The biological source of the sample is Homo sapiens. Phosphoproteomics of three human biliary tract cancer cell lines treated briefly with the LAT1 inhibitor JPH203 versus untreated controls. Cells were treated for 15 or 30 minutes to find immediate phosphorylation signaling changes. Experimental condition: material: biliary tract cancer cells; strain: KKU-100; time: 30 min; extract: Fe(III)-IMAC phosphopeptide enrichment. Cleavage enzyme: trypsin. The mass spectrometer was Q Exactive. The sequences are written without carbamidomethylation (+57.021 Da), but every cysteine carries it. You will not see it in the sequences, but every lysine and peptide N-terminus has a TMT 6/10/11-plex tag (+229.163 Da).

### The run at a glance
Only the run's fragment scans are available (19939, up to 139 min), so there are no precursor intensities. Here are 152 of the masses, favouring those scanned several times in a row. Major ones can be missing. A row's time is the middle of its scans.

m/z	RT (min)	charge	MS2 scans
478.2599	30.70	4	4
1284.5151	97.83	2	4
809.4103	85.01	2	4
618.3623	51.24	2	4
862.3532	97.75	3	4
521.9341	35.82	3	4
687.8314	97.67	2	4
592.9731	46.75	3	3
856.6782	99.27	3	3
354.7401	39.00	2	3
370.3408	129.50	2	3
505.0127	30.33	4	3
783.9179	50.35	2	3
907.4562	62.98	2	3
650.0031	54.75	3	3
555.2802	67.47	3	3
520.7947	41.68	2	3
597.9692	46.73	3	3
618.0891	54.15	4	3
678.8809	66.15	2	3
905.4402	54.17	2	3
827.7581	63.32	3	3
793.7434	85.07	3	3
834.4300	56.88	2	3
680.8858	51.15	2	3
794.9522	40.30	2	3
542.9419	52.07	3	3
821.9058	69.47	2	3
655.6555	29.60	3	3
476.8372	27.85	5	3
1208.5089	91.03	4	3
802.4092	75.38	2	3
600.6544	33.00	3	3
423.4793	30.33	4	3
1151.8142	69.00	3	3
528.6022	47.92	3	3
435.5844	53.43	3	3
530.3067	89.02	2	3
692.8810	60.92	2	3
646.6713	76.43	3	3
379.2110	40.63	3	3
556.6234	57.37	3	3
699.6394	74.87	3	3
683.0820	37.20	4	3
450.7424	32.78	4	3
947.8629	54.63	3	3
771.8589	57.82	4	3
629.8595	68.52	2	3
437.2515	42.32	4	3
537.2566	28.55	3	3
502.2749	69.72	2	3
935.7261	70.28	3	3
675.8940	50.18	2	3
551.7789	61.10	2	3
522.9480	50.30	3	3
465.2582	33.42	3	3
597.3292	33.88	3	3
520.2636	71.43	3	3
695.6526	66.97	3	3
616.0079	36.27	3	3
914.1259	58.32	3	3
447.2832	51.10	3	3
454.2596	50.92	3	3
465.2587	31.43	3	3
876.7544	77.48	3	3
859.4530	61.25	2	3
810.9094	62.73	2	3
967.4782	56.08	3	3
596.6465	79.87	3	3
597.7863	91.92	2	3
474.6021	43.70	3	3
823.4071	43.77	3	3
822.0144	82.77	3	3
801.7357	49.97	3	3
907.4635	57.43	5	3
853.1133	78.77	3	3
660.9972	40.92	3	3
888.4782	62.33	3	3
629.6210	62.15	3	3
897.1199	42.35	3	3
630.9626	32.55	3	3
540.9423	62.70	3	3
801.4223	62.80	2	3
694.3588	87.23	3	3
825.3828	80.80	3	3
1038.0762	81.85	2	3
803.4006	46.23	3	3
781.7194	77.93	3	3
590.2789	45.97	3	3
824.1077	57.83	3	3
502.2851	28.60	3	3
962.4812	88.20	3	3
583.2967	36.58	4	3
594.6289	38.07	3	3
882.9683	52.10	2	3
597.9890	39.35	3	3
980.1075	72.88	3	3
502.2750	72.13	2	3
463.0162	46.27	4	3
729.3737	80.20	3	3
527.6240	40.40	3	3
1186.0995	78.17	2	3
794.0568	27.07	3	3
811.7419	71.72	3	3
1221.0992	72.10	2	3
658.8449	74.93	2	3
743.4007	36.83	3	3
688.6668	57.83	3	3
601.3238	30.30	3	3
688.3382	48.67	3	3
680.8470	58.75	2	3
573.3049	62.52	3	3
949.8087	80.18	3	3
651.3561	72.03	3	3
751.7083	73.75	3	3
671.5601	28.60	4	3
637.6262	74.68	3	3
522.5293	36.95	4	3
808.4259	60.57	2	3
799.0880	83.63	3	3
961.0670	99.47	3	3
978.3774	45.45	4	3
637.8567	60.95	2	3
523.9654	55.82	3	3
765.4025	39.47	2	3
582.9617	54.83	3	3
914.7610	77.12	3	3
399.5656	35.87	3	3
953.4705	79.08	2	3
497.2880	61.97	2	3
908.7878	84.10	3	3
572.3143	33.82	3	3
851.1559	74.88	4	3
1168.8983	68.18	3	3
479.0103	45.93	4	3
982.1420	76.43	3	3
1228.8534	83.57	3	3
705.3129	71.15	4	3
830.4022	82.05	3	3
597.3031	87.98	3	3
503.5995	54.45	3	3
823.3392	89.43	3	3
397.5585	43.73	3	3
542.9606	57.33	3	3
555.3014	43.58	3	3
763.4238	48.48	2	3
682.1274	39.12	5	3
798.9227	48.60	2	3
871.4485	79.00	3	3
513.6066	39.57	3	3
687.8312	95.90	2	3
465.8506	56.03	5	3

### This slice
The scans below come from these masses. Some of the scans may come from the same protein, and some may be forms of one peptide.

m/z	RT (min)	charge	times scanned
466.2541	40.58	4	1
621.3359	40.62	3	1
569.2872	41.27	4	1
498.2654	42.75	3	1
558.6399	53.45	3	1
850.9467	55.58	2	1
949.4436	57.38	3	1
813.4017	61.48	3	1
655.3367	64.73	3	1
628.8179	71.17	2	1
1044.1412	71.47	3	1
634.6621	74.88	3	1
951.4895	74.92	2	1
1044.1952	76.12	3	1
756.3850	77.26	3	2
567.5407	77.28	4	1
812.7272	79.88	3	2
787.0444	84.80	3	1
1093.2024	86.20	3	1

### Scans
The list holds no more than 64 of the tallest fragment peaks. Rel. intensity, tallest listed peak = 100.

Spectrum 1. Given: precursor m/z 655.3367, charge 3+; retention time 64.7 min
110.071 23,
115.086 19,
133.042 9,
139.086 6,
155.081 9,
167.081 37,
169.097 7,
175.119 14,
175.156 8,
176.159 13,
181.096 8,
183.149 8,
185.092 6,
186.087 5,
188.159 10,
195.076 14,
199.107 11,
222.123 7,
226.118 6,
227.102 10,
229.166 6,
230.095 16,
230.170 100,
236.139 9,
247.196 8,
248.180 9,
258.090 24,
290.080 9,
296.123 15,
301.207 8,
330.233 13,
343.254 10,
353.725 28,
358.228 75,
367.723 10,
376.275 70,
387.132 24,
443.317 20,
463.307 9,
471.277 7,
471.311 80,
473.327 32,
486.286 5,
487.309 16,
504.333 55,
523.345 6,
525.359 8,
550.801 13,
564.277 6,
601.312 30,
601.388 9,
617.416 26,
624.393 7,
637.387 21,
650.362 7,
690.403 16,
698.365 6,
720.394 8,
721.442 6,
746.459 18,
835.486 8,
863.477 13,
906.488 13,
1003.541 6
Leading candidate: QLPS[Phospho]PEPCEIQK, probability 99%
From: Deubiquitinase MYSM1 (MYSM1, Q5VVJ2)
Fragment ions: 376.275 (y1); 504.333 (y2); 617.416 (y3); 746.459 (y4); 906.488 (y5); 1003.541 (y6); 358.228 (b1); 471.311 (b2); 487.309 (y2-NH3); 698.365 (y10-H3PO4++); 637.387 (b4-H3PO4); 863.477 (b6-H3PO4); 330.233 (a1); 443.317 (a2); 387.132 (internal-EPC); 133.042 (C(cam) immonium); 230.170 (tag ion)

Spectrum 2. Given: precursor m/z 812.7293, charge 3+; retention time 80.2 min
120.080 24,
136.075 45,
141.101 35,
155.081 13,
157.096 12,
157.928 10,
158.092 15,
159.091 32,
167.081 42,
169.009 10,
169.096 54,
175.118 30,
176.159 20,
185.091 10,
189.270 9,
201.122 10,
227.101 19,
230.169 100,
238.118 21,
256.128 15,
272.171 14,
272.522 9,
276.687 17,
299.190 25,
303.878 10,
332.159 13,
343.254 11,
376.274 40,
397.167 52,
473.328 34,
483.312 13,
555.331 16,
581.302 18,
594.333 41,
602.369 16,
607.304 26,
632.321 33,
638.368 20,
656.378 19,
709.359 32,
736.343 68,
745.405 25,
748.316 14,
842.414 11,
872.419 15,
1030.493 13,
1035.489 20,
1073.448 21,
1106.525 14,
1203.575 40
Leading candidate: S[Phospho]PIEPSALEPAYYQGVYSR, probability 99%
From: Hepatocyte nuclear factor 3-alpha (FOXA1, P55317)
Fragment ions: 175.118 (y1); 581.302 (y5); 709.359 (y6); 872.419 (y7); 1035.489 (y8); 1106.525 (y9); 1203.575 (y10); 397.167 (b1); 607.304 (b3); 736.343 (b4); 158.092 (y1-NH3); 638.368 (b4-H3PO4); 238.118 (internal-PSA-H2O); 256.128 (internal-PSA); 332.159 (internal-PAY); 136.075 (Y immonium); 230.169 (tag ion)

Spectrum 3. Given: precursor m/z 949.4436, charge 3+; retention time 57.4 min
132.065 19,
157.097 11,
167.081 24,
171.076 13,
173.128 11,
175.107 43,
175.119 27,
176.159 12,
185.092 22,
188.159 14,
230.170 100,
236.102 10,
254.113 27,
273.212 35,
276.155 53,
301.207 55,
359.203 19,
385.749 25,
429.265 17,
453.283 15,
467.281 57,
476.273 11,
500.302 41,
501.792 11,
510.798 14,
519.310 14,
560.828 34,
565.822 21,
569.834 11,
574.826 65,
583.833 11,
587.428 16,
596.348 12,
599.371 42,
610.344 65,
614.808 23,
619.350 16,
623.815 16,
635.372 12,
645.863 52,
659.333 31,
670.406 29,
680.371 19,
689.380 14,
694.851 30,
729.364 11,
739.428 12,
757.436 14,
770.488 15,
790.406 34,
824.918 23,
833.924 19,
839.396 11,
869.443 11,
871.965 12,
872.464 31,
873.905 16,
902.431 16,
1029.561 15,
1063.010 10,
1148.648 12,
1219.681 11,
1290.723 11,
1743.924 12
Leading candidate: AQAVASTSTVPSPSQTMPSCTS[Phospho]PSR selected as M+2, probability 25%; else AQAVAST[Phospho]STVPSPSQTMPSCTSPSR selected as M+2, probability 15%; else AQAVASTS[Phospho]TVPSPSQTMPSCTSPSR selected as M+2, probability 15%; else AQAVASTSTVPSPSQTMPS[Phospho]CTSPSR selected as M+2, probability 10%
Localization is not certain.
From: AN1-type zinc finger protein 2B (ZFAND2B, Q8WV99), if the peptide is right
Fragment ions, taking the likeliest candidate: 175.119 (y1); 359.203 (y3); 301.207 (b1); 429.265 (b2); 500.302 (b3); 599.371 (b4); 670.406 (b5); 757.436 (b6); 739.428 (b6-H2O); 273.212 (a1); 230.170 (tag ion)

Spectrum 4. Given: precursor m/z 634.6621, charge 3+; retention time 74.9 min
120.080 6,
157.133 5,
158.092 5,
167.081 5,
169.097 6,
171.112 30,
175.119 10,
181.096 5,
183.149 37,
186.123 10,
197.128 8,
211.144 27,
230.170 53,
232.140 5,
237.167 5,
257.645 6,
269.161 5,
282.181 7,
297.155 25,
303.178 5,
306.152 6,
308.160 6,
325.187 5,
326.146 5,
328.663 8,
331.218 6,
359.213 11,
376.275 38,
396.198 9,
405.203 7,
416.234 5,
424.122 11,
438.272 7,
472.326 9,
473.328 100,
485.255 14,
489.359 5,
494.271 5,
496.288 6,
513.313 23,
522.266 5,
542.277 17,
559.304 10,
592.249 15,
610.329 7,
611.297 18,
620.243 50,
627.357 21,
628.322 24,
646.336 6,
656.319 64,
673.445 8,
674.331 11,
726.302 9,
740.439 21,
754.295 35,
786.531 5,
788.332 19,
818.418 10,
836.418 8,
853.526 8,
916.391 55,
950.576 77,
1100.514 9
Leading candidate: EGS[Phospho]GNPTPLINPLAGR, probability 98%
From: CCR4-NOT transcription complex subunit 2 (CNOT2, Q9NZN8)
Fragment ions: 175.119 (y1); 232.140 (y2); 303.178 (y3); 513.313 (y5); 627.357 (y6); 740.439 (y7); 853.526 (y8); 950.576 (y9); 359.213 (b1); 416.234 (b2); 754.295 (b5); 158.092 (y1-NH3); 496.288 (y5-NH3); 610.329 (y6-NH3); 485.255 (b3-H3PO4); 542.277 (b4-H3PO4); 656.319 (b5-H3PO4); 331.218 (a1); 726.302 (a5); 282.181 (internal-PLA); 325.187 (internal-INP); 438.272 (internal-PLIN); 230.170 (tag ion)

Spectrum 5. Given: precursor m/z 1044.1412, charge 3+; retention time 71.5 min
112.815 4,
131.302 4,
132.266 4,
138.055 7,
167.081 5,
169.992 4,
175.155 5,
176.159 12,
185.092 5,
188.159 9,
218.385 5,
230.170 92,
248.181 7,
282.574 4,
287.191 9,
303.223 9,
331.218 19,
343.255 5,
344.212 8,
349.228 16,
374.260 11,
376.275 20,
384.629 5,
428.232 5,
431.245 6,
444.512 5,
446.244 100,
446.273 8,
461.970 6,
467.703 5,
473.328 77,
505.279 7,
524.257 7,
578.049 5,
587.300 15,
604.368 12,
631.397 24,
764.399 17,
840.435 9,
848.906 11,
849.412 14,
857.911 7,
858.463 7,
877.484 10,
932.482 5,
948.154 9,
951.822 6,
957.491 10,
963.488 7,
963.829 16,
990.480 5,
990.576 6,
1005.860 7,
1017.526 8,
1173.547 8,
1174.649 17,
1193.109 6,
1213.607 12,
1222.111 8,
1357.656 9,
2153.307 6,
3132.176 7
Leading candidate: TN[Deamidated]S[Phospho]M[Oxidation]S[Phospho]SSGLGSPNRSSPSIICMPK, probability 65%
From: CCR4-NOT transcription complex subunit 2 (CNOT2, Q9NZN8), if the peptide is right
Fragment ions: 376.275 (y1); 473.328 (y2); 604.368 (y3); 764.399 (y4); 877.484 (y5); 990.576 (y6); 1174.649 (y8); 858.463 (y13++); 331.218 (b1); 446.244 (b2); 428.232 (b2-H2O); 303.223 (a1); 230.170 (tag ion)

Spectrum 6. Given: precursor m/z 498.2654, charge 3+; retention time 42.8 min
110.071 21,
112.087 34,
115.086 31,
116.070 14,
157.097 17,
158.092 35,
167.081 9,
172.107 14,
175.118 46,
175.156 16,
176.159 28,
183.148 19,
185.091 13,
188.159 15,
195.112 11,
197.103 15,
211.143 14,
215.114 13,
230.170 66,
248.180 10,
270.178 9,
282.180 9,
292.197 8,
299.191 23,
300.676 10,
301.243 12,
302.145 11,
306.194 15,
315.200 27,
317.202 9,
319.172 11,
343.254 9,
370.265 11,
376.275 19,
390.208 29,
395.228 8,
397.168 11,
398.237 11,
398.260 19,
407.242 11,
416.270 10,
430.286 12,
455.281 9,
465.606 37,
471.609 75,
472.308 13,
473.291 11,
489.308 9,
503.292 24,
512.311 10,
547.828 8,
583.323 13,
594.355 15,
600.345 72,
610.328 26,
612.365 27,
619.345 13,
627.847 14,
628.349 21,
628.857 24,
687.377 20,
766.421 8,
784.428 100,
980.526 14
Leading candidate: S[Phospho]VGRPSPLASGR, probability 85%; else SVGRPS[Phospho]PLASGR, probability 15%
Localization is not certain.
From: USP6 N-terminal-like protein (USP6NL, Q92738)
Fragment ions, taking the likeliest candidate: 175.118 (y1); 319.172 (y3); 390.208 (y4); 503.292 (y5); 600.345 (y6); 300.676 (y6++); 687.377 (y7); 784.428 (y8); 397.168 (b1); 158.092 (y1-NH3); 215.114 (y2-NH3); 302.145 (y3-NH3); 583.323 (y6-NH3); 766.421 (y8-H2O); 980.526 (y10-NH3); 398.260 (b2-H3PO4); 455.281 (b3-H3PO4); 306.194 (b4-H3PO4++); 398.237 (b6-H3PO4++); 465.606 (p-H3PO4+++); 282.180 (internal-PLA); 395.228 (internal-PSPL); 112.087 (R-NH3 immonium); 230.170 (tag ion)

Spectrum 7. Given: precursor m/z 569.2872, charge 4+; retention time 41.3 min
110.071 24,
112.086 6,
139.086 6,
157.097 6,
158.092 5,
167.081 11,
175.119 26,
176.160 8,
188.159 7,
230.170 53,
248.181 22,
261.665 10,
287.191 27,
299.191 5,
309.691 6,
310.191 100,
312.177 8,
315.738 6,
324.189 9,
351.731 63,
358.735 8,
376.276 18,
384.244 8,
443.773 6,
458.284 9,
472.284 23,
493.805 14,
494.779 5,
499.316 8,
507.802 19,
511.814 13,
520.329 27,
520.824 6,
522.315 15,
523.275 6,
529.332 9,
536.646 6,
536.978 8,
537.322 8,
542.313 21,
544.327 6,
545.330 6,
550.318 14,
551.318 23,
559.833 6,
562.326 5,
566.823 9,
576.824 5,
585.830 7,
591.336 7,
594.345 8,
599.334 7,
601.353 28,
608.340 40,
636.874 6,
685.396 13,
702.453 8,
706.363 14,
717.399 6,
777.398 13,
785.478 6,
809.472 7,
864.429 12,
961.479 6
Leading candidate: KDPSGASNPSADS[Phospho]PLHR, probability 99%
From: Hepatocyte nuclear factor 3-alpha (FOXA1, P55317)
Fragment ions: 175.119 (y1); 312.177 (y2); 522.315 (y4); 702.453 (b2); 351.731 (b2++); 443.773 (b4++); 472.284 (b5++); 507.802 (b6++); 551.318 (b7++); 608.340 (b8++); 158.092 (y1-NH3); 591.336 (y5-H3PO4); 706.363 (y6-H3PO4); 777.398 (y7-H3PO4); 864.429 (y8-H3PO4); 961.479 (y9-H3PO4); 542.313 (b7-H2O++); 599.334 (b8-H2O++); 110.071 (H immonium); 112.086 (R-NH3 immonium); 230.170 (tag ion)

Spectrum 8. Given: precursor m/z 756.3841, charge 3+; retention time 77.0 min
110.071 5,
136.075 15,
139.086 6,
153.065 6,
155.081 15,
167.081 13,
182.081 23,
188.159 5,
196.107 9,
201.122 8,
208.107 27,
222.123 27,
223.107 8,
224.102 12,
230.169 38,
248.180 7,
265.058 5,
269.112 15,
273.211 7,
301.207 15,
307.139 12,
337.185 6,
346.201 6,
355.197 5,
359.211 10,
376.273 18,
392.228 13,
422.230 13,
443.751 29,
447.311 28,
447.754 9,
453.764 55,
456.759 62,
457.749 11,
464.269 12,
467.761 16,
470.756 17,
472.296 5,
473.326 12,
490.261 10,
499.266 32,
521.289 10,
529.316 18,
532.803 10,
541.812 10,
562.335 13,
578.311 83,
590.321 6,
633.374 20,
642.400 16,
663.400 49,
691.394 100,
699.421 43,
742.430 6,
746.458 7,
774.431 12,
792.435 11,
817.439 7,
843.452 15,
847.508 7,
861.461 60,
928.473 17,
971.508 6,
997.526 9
Leading candidate: ELGLGCS[Phospho]PPAETLADAK, probability 98%
From: Katanin-interacting protein (KATNIP, O60303)
Fragment ions: 376.273 (y1); 447.311 (y2); 562.335 (y3); 633.374 (y4); 746.458 (y5); 847.508 (y6); 359.211 (b1); 472.296 (b2); 529.316 (b3); 642.400 (b4); 699.421 (b5); 928.473 (b7-H3PO4); 230.169 (tag ion)

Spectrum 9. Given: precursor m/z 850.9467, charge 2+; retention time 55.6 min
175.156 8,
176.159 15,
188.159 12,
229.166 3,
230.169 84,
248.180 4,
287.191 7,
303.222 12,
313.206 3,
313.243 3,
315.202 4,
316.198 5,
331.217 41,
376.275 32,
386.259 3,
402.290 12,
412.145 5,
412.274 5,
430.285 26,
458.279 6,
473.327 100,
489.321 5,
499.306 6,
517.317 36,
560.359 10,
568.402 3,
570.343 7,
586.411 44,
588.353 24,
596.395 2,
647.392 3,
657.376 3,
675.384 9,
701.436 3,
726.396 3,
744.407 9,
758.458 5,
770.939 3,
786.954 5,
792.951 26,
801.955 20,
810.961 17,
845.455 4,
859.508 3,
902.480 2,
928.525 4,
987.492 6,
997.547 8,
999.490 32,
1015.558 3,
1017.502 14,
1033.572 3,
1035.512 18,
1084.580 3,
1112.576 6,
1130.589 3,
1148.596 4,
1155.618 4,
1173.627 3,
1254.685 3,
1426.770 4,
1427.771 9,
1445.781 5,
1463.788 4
Leading candidate: TVSASS[Phospho]TGDLPK, probability 95%
From: SRSF protein kinase 2 (SRPK2, P78362)
Fragment ions: 376.275 (y1); 473.327 (y2); 586.411 (y3); 701.436 (y4); 758.458 (y5); 859.508 (y6); 331.217 (b1); 430.285 (b2); 517.317 (b3); 588.353 (b4); 675.384 (b5); 568.402 (y3-H2O); 928.525 (y7-H3PO4); 1015.558 (y8-H3PO4); 1173.627 (y10-H3PO4); 412.274 (b2-H2O); 499.306 (b3-H2O); 570.343 (b4-H2O); 657.376 (b5-H2O); 744.407 (b6-H3PO4); 845.455 (b7-H3PO4); 902.480 (b8-H3PO4); 1017.502 (b9-H3PO4); 1130.589 (b10-H3PO4); 303.222 (a1); 402.290 (a2); 489.321 (a3); 560.359 (a4); 647.392 (a5); 801.955 (p-H3PO4++); 230.169 (tag ion)

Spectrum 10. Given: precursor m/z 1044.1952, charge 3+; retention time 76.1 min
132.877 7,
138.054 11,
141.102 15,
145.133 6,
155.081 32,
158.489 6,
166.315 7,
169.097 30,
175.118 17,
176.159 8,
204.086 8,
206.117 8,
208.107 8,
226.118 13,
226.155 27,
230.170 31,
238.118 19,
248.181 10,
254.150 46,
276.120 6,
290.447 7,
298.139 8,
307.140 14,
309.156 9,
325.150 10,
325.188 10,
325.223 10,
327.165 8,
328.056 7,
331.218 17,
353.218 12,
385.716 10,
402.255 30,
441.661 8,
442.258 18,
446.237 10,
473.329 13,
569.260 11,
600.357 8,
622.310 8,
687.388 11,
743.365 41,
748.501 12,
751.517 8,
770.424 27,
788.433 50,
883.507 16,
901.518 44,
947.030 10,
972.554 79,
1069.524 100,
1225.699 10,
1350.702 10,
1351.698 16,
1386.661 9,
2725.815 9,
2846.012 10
Leading candidate: TAPTSTIAPGVVMASS[Phospho]PALPTQPAEEAAR, probability 70%; else TAPTSTIAPGVVMAS[Phospho]SPALPTQPAEEAAR, probability 20%
Localization is not certain.
From: Cyclic AMP-responsive element-binding protein 1 (CREB1, P16220)
Fragment ions, taking the likeliest candidate: 175.118 (y1); 446.237 (y4); 743.365 (y7); 1069.524 (y10); 1350.702 (y13); 331.218 (b1); 402.255 (b2); 600.357 (b4); 687.388 (b5); 788.433 (b6); 901.518 (b7); 972.554 (b8); 1225.699 (b11); 1351.698 (y28-H3PO4++); 770.424 (b6-H2O); 883.507 (b7-H2O); 141.102 (internal-AP-CO); 155.081 (internal-PG); 169.097 (internal-AP); 226.118 (internal-QP); 254.150 (internal-PGV); 298.139 (internal-PAE); 309.156 (internal-PTQ-H2O); 325.188 (internal-APGV); 327.165 (internal-PTQ); 353.218 (internal-PGVV); 569.260 (internal-PAEEAA); 230.170 (tag ion)

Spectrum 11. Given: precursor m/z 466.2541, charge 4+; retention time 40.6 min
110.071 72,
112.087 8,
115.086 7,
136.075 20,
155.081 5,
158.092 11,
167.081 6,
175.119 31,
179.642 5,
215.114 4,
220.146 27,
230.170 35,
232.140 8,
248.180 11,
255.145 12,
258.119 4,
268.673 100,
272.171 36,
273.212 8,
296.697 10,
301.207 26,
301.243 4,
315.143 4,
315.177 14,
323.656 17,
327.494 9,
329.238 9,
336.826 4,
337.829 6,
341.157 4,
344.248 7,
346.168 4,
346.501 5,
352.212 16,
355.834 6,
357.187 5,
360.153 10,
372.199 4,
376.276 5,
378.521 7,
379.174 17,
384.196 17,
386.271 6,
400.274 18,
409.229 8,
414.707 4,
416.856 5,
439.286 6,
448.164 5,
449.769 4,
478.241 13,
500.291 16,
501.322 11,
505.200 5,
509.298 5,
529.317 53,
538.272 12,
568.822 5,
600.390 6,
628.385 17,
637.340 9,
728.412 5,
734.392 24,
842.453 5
Leading candidate: VAEVHTAKES[Phospho]PR, probability 95%
From: Cytoplasmic dynein 2 intermediate chain 1 (DYNC2I1, Q8WVS4)
Fragment ions: 175.119 (y1); 272.171 (y2); 384.196 (y11++++); 329.238 (b1); 400.274 (b2); 529.317 (b3); 628.385 (b4); 158.092 (y1-NH3); 255.145 (y2-NH3); 449.769 (y6-H3PO4++); 500.291 (y7-H3PO4++); 568.822 (y8-H3PO4++); 301.243 (a1); 501.322 (a3); 600.390 (a4); 110.071 (H immonium); 112.087 (R-NH3 immonium); 230.170 (tag ion)

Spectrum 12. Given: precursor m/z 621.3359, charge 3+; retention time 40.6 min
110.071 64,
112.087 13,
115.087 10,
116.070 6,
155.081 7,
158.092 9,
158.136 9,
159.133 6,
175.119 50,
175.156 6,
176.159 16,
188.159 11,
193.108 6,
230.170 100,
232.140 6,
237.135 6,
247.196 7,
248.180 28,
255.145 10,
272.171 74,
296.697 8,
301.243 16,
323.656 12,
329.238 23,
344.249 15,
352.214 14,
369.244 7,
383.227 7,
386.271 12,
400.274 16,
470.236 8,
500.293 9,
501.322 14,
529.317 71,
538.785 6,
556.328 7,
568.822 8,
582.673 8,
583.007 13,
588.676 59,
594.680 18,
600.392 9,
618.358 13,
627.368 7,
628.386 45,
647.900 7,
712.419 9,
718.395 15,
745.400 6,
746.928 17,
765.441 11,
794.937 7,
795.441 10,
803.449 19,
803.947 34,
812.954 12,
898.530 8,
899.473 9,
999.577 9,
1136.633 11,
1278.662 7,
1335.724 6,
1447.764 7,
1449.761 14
The same neutral mass as scan 11, in a different charge state and at about the same time. Shared peaks include scan 11's b1, b2, b3, b4, y1 and y2.
Leading candidate: VAEVHTAKES[Phospho]PR, probability 99%
From: Cytoplasmic dynein 2 intermediate chain 1 (DYNC2I1, Q8WVS4)
Fragment ions: 175.119 (y1); 272.171 (y2); 329.238 (b1); 400.274 (b2); 529.317 (b3); 628.386 (b4); 765.441 (b5); 383.227 (b5++); 647.900 (b8++); 712.419 (b9++); 158.092 (y1-NH3); 255.145 (y2-NH3); 470.236 (y4-H3PO4); 898.530 (y6-H3PO4); 999.577 (y7-H3PO4); 500.293 (y7-H3PO4++); 1136.633 (y8-H3PO4); 568.822 (y8-H3PO4++); 618.358 (y9-H3PO4++); 718.395 (y11-H3PO4++); 746.928 (b10-H3PO4++); 301.243 (a1); 501.322 (a3); 600.392 (a4); 588.676 (p-H3PO4+++); 237.135 (internal-VH); 110.071 (H immonium); 112.087 (R-NH3 immonium); 230.170 (tag ion)

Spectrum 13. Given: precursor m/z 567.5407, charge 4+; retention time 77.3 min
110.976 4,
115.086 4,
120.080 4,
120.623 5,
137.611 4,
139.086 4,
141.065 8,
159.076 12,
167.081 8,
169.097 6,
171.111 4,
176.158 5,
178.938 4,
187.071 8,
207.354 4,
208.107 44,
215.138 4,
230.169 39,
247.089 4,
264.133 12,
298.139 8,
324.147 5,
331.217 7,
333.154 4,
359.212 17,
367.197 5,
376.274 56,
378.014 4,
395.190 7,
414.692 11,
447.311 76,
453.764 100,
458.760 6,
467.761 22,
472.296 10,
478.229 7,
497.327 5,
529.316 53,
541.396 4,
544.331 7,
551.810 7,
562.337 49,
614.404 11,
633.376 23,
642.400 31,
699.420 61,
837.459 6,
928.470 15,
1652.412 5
The same neutral mass as scan 8, in a different charge state and at about the same time. Recurring here: that scan's b2, b3, b4, b5, y1, y2, y3 and y4.
Leading candidate: ELGLGCS[Phospho]PPAETLADAK, probability 90%; else ELGLGCSPPAET[Phospho]LADAK, probability 10%
Localization is not certain.
From: Katanin-interacting protein (KATNIP, O60303)
Fragment ions, taking the likeliest candidate: 376.274 (y1); 447.311 (y2); 562.337 (y3); 633.376 (y4); 359.212 (b1); 472.296 (b2); 529.316 (b3); 642.400 (b4); 699.420 (b5); 544.331 (y3-H2O); 928.470 (b7-H3PO4); 331.217 (a1); 614.404 (a4); 159.076 (internal-AD-CO); 169.097 (internal-PA); 171.111 (internal-LG); 187.071 (internal-AD); 215.138 (internal-TL); 298.139 (internal-PAE); 395.190 (internal-PPAE); 230.169 (tag ion)

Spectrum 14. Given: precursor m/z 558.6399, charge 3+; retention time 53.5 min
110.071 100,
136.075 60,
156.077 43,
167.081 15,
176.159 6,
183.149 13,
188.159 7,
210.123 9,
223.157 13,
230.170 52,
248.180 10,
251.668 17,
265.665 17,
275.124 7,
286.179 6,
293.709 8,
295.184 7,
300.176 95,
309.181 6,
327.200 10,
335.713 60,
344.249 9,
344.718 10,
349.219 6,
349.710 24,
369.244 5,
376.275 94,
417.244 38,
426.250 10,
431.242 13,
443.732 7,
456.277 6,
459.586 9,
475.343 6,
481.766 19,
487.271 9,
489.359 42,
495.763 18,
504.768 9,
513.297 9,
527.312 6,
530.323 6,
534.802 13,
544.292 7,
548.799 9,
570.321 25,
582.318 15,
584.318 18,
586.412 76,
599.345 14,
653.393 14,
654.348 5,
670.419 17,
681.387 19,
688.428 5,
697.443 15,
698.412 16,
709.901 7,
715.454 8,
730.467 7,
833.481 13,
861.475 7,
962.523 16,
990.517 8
Leading candidate: RSGS[Phospho]VYEPLK, probability 99%
From: Phosphorylase b kinase regulatory subunit beta (PHKB, Q93100)
Fragment ions: 376.275 (y1); 489.359 (y2); 586.412 (y3); 293.709 (y3++); 715.454 (y4); 530.323 (b3); 265.665 (b3++); 697.443 (y4-H2O); 456.277 (b2-NH3); 513.297 (b3-NH3); 599.345 (b4-H3PO4); 300.176 (b4-H3PO4++); 698.412 (b5-H3PO4); 349.710 (b5-H3PO4++); 861.475 (b6-H3PO4); 431.242 (b6-H3PO4++); 990.517 (b7-H3PO4); 495.763 (b7-H3PO4++); 544.292 (b8-H3PO4++); 136.075 (Y immonium); 230.170 (tag ion)

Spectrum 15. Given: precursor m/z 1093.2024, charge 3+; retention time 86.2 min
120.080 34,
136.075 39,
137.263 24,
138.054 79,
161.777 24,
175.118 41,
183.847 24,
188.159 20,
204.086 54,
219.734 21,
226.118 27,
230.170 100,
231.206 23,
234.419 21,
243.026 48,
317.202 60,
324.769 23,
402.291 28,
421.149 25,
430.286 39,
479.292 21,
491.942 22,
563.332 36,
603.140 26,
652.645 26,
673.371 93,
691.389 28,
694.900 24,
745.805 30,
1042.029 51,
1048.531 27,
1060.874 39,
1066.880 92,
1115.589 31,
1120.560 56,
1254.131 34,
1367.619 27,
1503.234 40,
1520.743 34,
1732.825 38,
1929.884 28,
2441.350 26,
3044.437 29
Leading candidate: SLSSS[Phospho]PQAQPPRPAELSDEEVAELFQR, probability 70%; else SLSS[Phospho]SPQAQPPRPAELSDEEVAELFQR, probability 15%; else SLS[Phospho]SSPQAQPPRPAELSDEEVAELFQR, probability 5%
Localization is not certain.
From: GRIP1-associated protein 1 (GRIPAP1, Q4V328)
Fragment ions, taking the likeliest candidate: 175.118 (y1); 563.332 (y4); 1120.560 (y9); 1732.825 (y15); 1042.029 (y18++); 1254.131 (y22++); 317.202 (b1); 430.286 (b2); 673.371 (b5-H3PO4); 1503.234 (b26-H3PO4++); 402.291 (a2); 120.080 (F immonium); 230.170 (tag ion)

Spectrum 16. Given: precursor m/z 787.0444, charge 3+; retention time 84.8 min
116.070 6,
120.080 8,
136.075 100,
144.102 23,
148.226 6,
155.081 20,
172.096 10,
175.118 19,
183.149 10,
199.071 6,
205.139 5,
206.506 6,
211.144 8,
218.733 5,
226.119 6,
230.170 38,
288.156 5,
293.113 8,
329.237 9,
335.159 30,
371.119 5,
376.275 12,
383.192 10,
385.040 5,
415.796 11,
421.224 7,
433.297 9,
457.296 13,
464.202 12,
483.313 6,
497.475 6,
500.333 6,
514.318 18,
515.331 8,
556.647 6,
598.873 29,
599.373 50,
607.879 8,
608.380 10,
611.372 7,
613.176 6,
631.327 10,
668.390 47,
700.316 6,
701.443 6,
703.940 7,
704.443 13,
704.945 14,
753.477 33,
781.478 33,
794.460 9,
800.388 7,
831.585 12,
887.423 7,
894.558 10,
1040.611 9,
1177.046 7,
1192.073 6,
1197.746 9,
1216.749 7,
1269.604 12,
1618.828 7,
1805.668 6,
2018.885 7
Leading candidate: VQGPGILPGLDS[Phospho]ES[Phospho]ASSSIR, probability 20%; else VQGPGILPGLDSES[Phospho]AS[Phospho]SSIR, probability 10%; else VQGPGILPGLDSESAS[Phospho]S[Phospho]SIR, probability 10%; else VQGPGILPGLDS[Phospho]ESAS[Phospho]SSIR, probability 10%
Localization is not certain.
From: Proton-activated chloride channel (PACC1, Q9H813), if the peptide is right
Fragment ions, taking the likeliest candidate: 175.118 (y1); 329.237 (b1); 457.296 (b2); 514.318 (b3); 611.372 (b4); 668.390 (b5); 781.478 (b6); 894.558 (b7); 753.477 (a6); 230.170 (tag ion)

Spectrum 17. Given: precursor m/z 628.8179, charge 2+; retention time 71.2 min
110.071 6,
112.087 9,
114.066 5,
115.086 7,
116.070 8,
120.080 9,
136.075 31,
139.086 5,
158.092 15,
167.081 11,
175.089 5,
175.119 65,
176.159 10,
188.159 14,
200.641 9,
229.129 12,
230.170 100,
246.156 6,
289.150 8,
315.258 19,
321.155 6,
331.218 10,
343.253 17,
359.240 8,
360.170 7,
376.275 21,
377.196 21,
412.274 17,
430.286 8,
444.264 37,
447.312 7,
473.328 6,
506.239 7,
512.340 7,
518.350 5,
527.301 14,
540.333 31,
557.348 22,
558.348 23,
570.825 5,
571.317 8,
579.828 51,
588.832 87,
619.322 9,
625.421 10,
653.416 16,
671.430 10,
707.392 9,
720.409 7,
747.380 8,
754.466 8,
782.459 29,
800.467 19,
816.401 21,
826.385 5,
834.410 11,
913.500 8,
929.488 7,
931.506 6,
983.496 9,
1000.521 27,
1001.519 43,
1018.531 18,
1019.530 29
Leading candidate: IS[Phospho]QLEMAR, probability 99%
From: Moesin (MSN, P26038)
Fragment ions: 175.119 (y1); 246.156 (y2); 377.196 (y3); 506.239 (y4); 619.322 (y5); 747.380 (y6); 343.253 (b1); 158.092 (y1-NH3); 229.129 (y2-NH3); 360.170 (y3-NH3); 816.401 (y7-H3PO4); 412.274 (b2-H3PO4); 540.333 (b3-H3PO4); 653.416 (b4-H3PO4); 782.459 (b5-H3PO4); 913.500 (b6-H3PO4); 315.258 (a1); 579.828 (p-H3PO4++); 112.087 (R-NH3 immonium); 230.170 (tag ion)

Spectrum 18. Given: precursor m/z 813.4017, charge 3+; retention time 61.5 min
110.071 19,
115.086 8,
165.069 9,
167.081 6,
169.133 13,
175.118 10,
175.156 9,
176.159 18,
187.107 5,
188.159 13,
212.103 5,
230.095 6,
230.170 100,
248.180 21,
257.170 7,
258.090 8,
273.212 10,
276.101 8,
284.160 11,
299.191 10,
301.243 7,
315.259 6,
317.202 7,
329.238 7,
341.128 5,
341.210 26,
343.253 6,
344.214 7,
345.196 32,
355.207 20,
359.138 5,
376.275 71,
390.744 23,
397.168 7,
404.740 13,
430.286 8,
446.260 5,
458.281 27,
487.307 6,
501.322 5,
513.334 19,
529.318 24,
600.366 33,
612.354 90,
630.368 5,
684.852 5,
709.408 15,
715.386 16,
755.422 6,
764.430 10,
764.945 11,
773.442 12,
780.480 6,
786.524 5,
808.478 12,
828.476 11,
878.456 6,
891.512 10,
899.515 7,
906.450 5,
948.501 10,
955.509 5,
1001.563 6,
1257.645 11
Leading candidate: DLAT[Phospho]PVM[Oxidation]QPCTALDSHK, probability 99%
From: Gamma-taxilin (TXLNG, Q9NUQ3)
Fragment ions: 376.275 (y1); 513.334 (y2); 257.170 (y2++); 600.366 (y3); 715.386 (y4); 828.476 (y5); 899.515 (y6); 1257.645 (y9); 345.196 (b1); 458.281 (b2); 529.318 (b3); 906.450 (b6); 612.354 (b4-H3PO4); 709.408 (b5-H3PO4); 808.478 (b6-H3PO4); 955.509 (b7-H3PO4); 317.202 (a1); 430.286 (a2); 501.322 (a3); 878.456 (a6); 230.095 (internal-PC-CO); 258.090 (internal-PC); 276.101 (internal-M[Oxidation]Q); 341.128 (internal-PCT-H2O); 359.138 (internal-PCT); 110.071 (H immonium); 230.170 (tag ion)

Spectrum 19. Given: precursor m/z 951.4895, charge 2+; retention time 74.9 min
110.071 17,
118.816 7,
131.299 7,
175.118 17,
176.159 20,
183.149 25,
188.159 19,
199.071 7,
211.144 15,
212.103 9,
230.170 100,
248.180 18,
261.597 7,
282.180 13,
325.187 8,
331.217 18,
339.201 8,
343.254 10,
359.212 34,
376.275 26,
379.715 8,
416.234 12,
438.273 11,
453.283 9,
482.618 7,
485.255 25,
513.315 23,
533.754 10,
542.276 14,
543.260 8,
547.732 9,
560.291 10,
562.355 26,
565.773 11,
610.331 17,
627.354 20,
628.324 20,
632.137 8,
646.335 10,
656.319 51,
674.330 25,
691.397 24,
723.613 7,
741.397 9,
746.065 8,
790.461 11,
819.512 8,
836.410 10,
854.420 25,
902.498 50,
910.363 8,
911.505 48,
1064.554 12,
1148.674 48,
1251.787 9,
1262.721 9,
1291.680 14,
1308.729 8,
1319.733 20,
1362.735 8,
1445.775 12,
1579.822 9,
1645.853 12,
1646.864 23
The same neutral mass as scan 4, in a different charge state and at about the same time. Recurring here: that scan's b1, b2, y1, y5 and y6.
Leading candidate: EGS[Phospho]GNPTPLINPLAGR, probability 95%
From: CCR4-NOT transcription complex subunit 2 (CNOT2, Q9NZN8)
Fragment ions: 175.118 (y1); 513.315 (y5); 627.354 (y6); 1148.674 (y11); 1262.721 (y12); 1319.733 (y13); 359.212 (b1); 416.234 (b2); 610.331 (y6-NH3); 1445.775 (y15-H3PO4); 485.255 (b3-H3PO4); 542.276 (b4-H3PO4); 656.319 (b5-H3PO4); 854.420 (b7-H3PO4); 1064.554 (b9-H3PO4); 1291.680 (b11-H3PO4); 331.217 (a1); 902.498 (p-H3PO4++); 282.180 (internal-PLA); 325.187 (internal-INP); 339.201 (internal-PLAG); 438.273 (internal-PLIN); 230.170 (tag ion)

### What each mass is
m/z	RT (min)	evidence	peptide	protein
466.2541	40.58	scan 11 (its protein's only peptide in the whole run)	VAEVHTAKES[Phospho]PR	DYNC2I1 (rests on one peptide)
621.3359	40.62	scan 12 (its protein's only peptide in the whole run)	VAEVHTAKES[Phospho]PR	DYNC2I1 (rests on one peptide)
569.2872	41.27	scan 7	KDPSGASNPSADS[Phospho]PLHR	FOXA1
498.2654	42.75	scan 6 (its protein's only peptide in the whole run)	S[Phospho]VGRPSPLASGR (site uncertain)	USP6NL (rests on one peptide)
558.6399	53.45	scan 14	RSGS[Phospho]VYEPLK	PHKB
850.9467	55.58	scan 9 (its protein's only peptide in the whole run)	TVSASS[Phospho]TGDLPK	SRPK2 (rests on one peptide)
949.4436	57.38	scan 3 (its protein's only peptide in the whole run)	AQAVASTSTVPSPSQTMPSCTS[Phospho]PSR selected as M+2 (only a guess)	ZFAND2B, if the peptide is right (rests on one peptide)
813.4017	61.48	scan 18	DLAT[Phospho]PVM[Oxidation]QPCTALDSHK	TXLNG
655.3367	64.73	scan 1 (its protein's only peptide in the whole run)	QLPS[Phospho]PEPCEIQK	MYSM1 (rests on one peptide)
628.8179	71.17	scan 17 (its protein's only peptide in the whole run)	IS[Phospho]QLEMAR	MSN (rests on one peptide)
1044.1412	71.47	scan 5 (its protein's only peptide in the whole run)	TN[Deamidated]S[Phospho]M[Oxidation]S[Phospho]SSGLGSPNRSSPSIICMPK (uncertain)	CNOT2, if the peptide is right (rests on one peptide)
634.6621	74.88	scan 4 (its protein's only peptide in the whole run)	EGS[Phospho]GNPTPLINPLAGR	CNOT2 (rests on one peptide)
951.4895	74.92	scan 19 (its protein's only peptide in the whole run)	EGS[Phospho]GNPTPLINPLAGR	CNOT2 (rests on one peptide)
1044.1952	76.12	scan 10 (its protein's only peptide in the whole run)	TAPTSTIAPGVVMASS[Phospho]PALPTQPAEEAAR (site uncertain)	CREB1 (rests on one peptide)
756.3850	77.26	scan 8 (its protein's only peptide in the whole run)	ELGLGCS[Phospho]PPAETLADAK	KATNIP (rests on one peptide)
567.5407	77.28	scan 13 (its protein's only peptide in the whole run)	ELGLGCS[Phospho]PPAETLADAK (site uncertain)	KATNIP (rests on one peptide)
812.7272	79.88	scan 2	S[Phospho]PIEPSALEPAYYQGVYSR	FOXA1
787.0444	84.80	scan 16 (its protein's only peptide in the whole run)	VQGPGILPGLDS[Phospho]ES[Phospho]ASSSIR (only a guess)	PACC1, if the peptide is right (rests on one peptide)
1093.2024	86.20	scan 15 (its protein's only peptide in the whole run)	SLSSS[Phospho]PQAQPPRPAELSDEEVAELFQR (site uncertain)	GRIPAP1 (rests on one peptide)

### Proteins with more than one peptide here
- Scans 2 and 7: 2 peptides of Hepatocyte nuclear factor 3-alpha (FOXA1, P55317). These scans cover residues 295-311 and 448-466 of its 472 residues.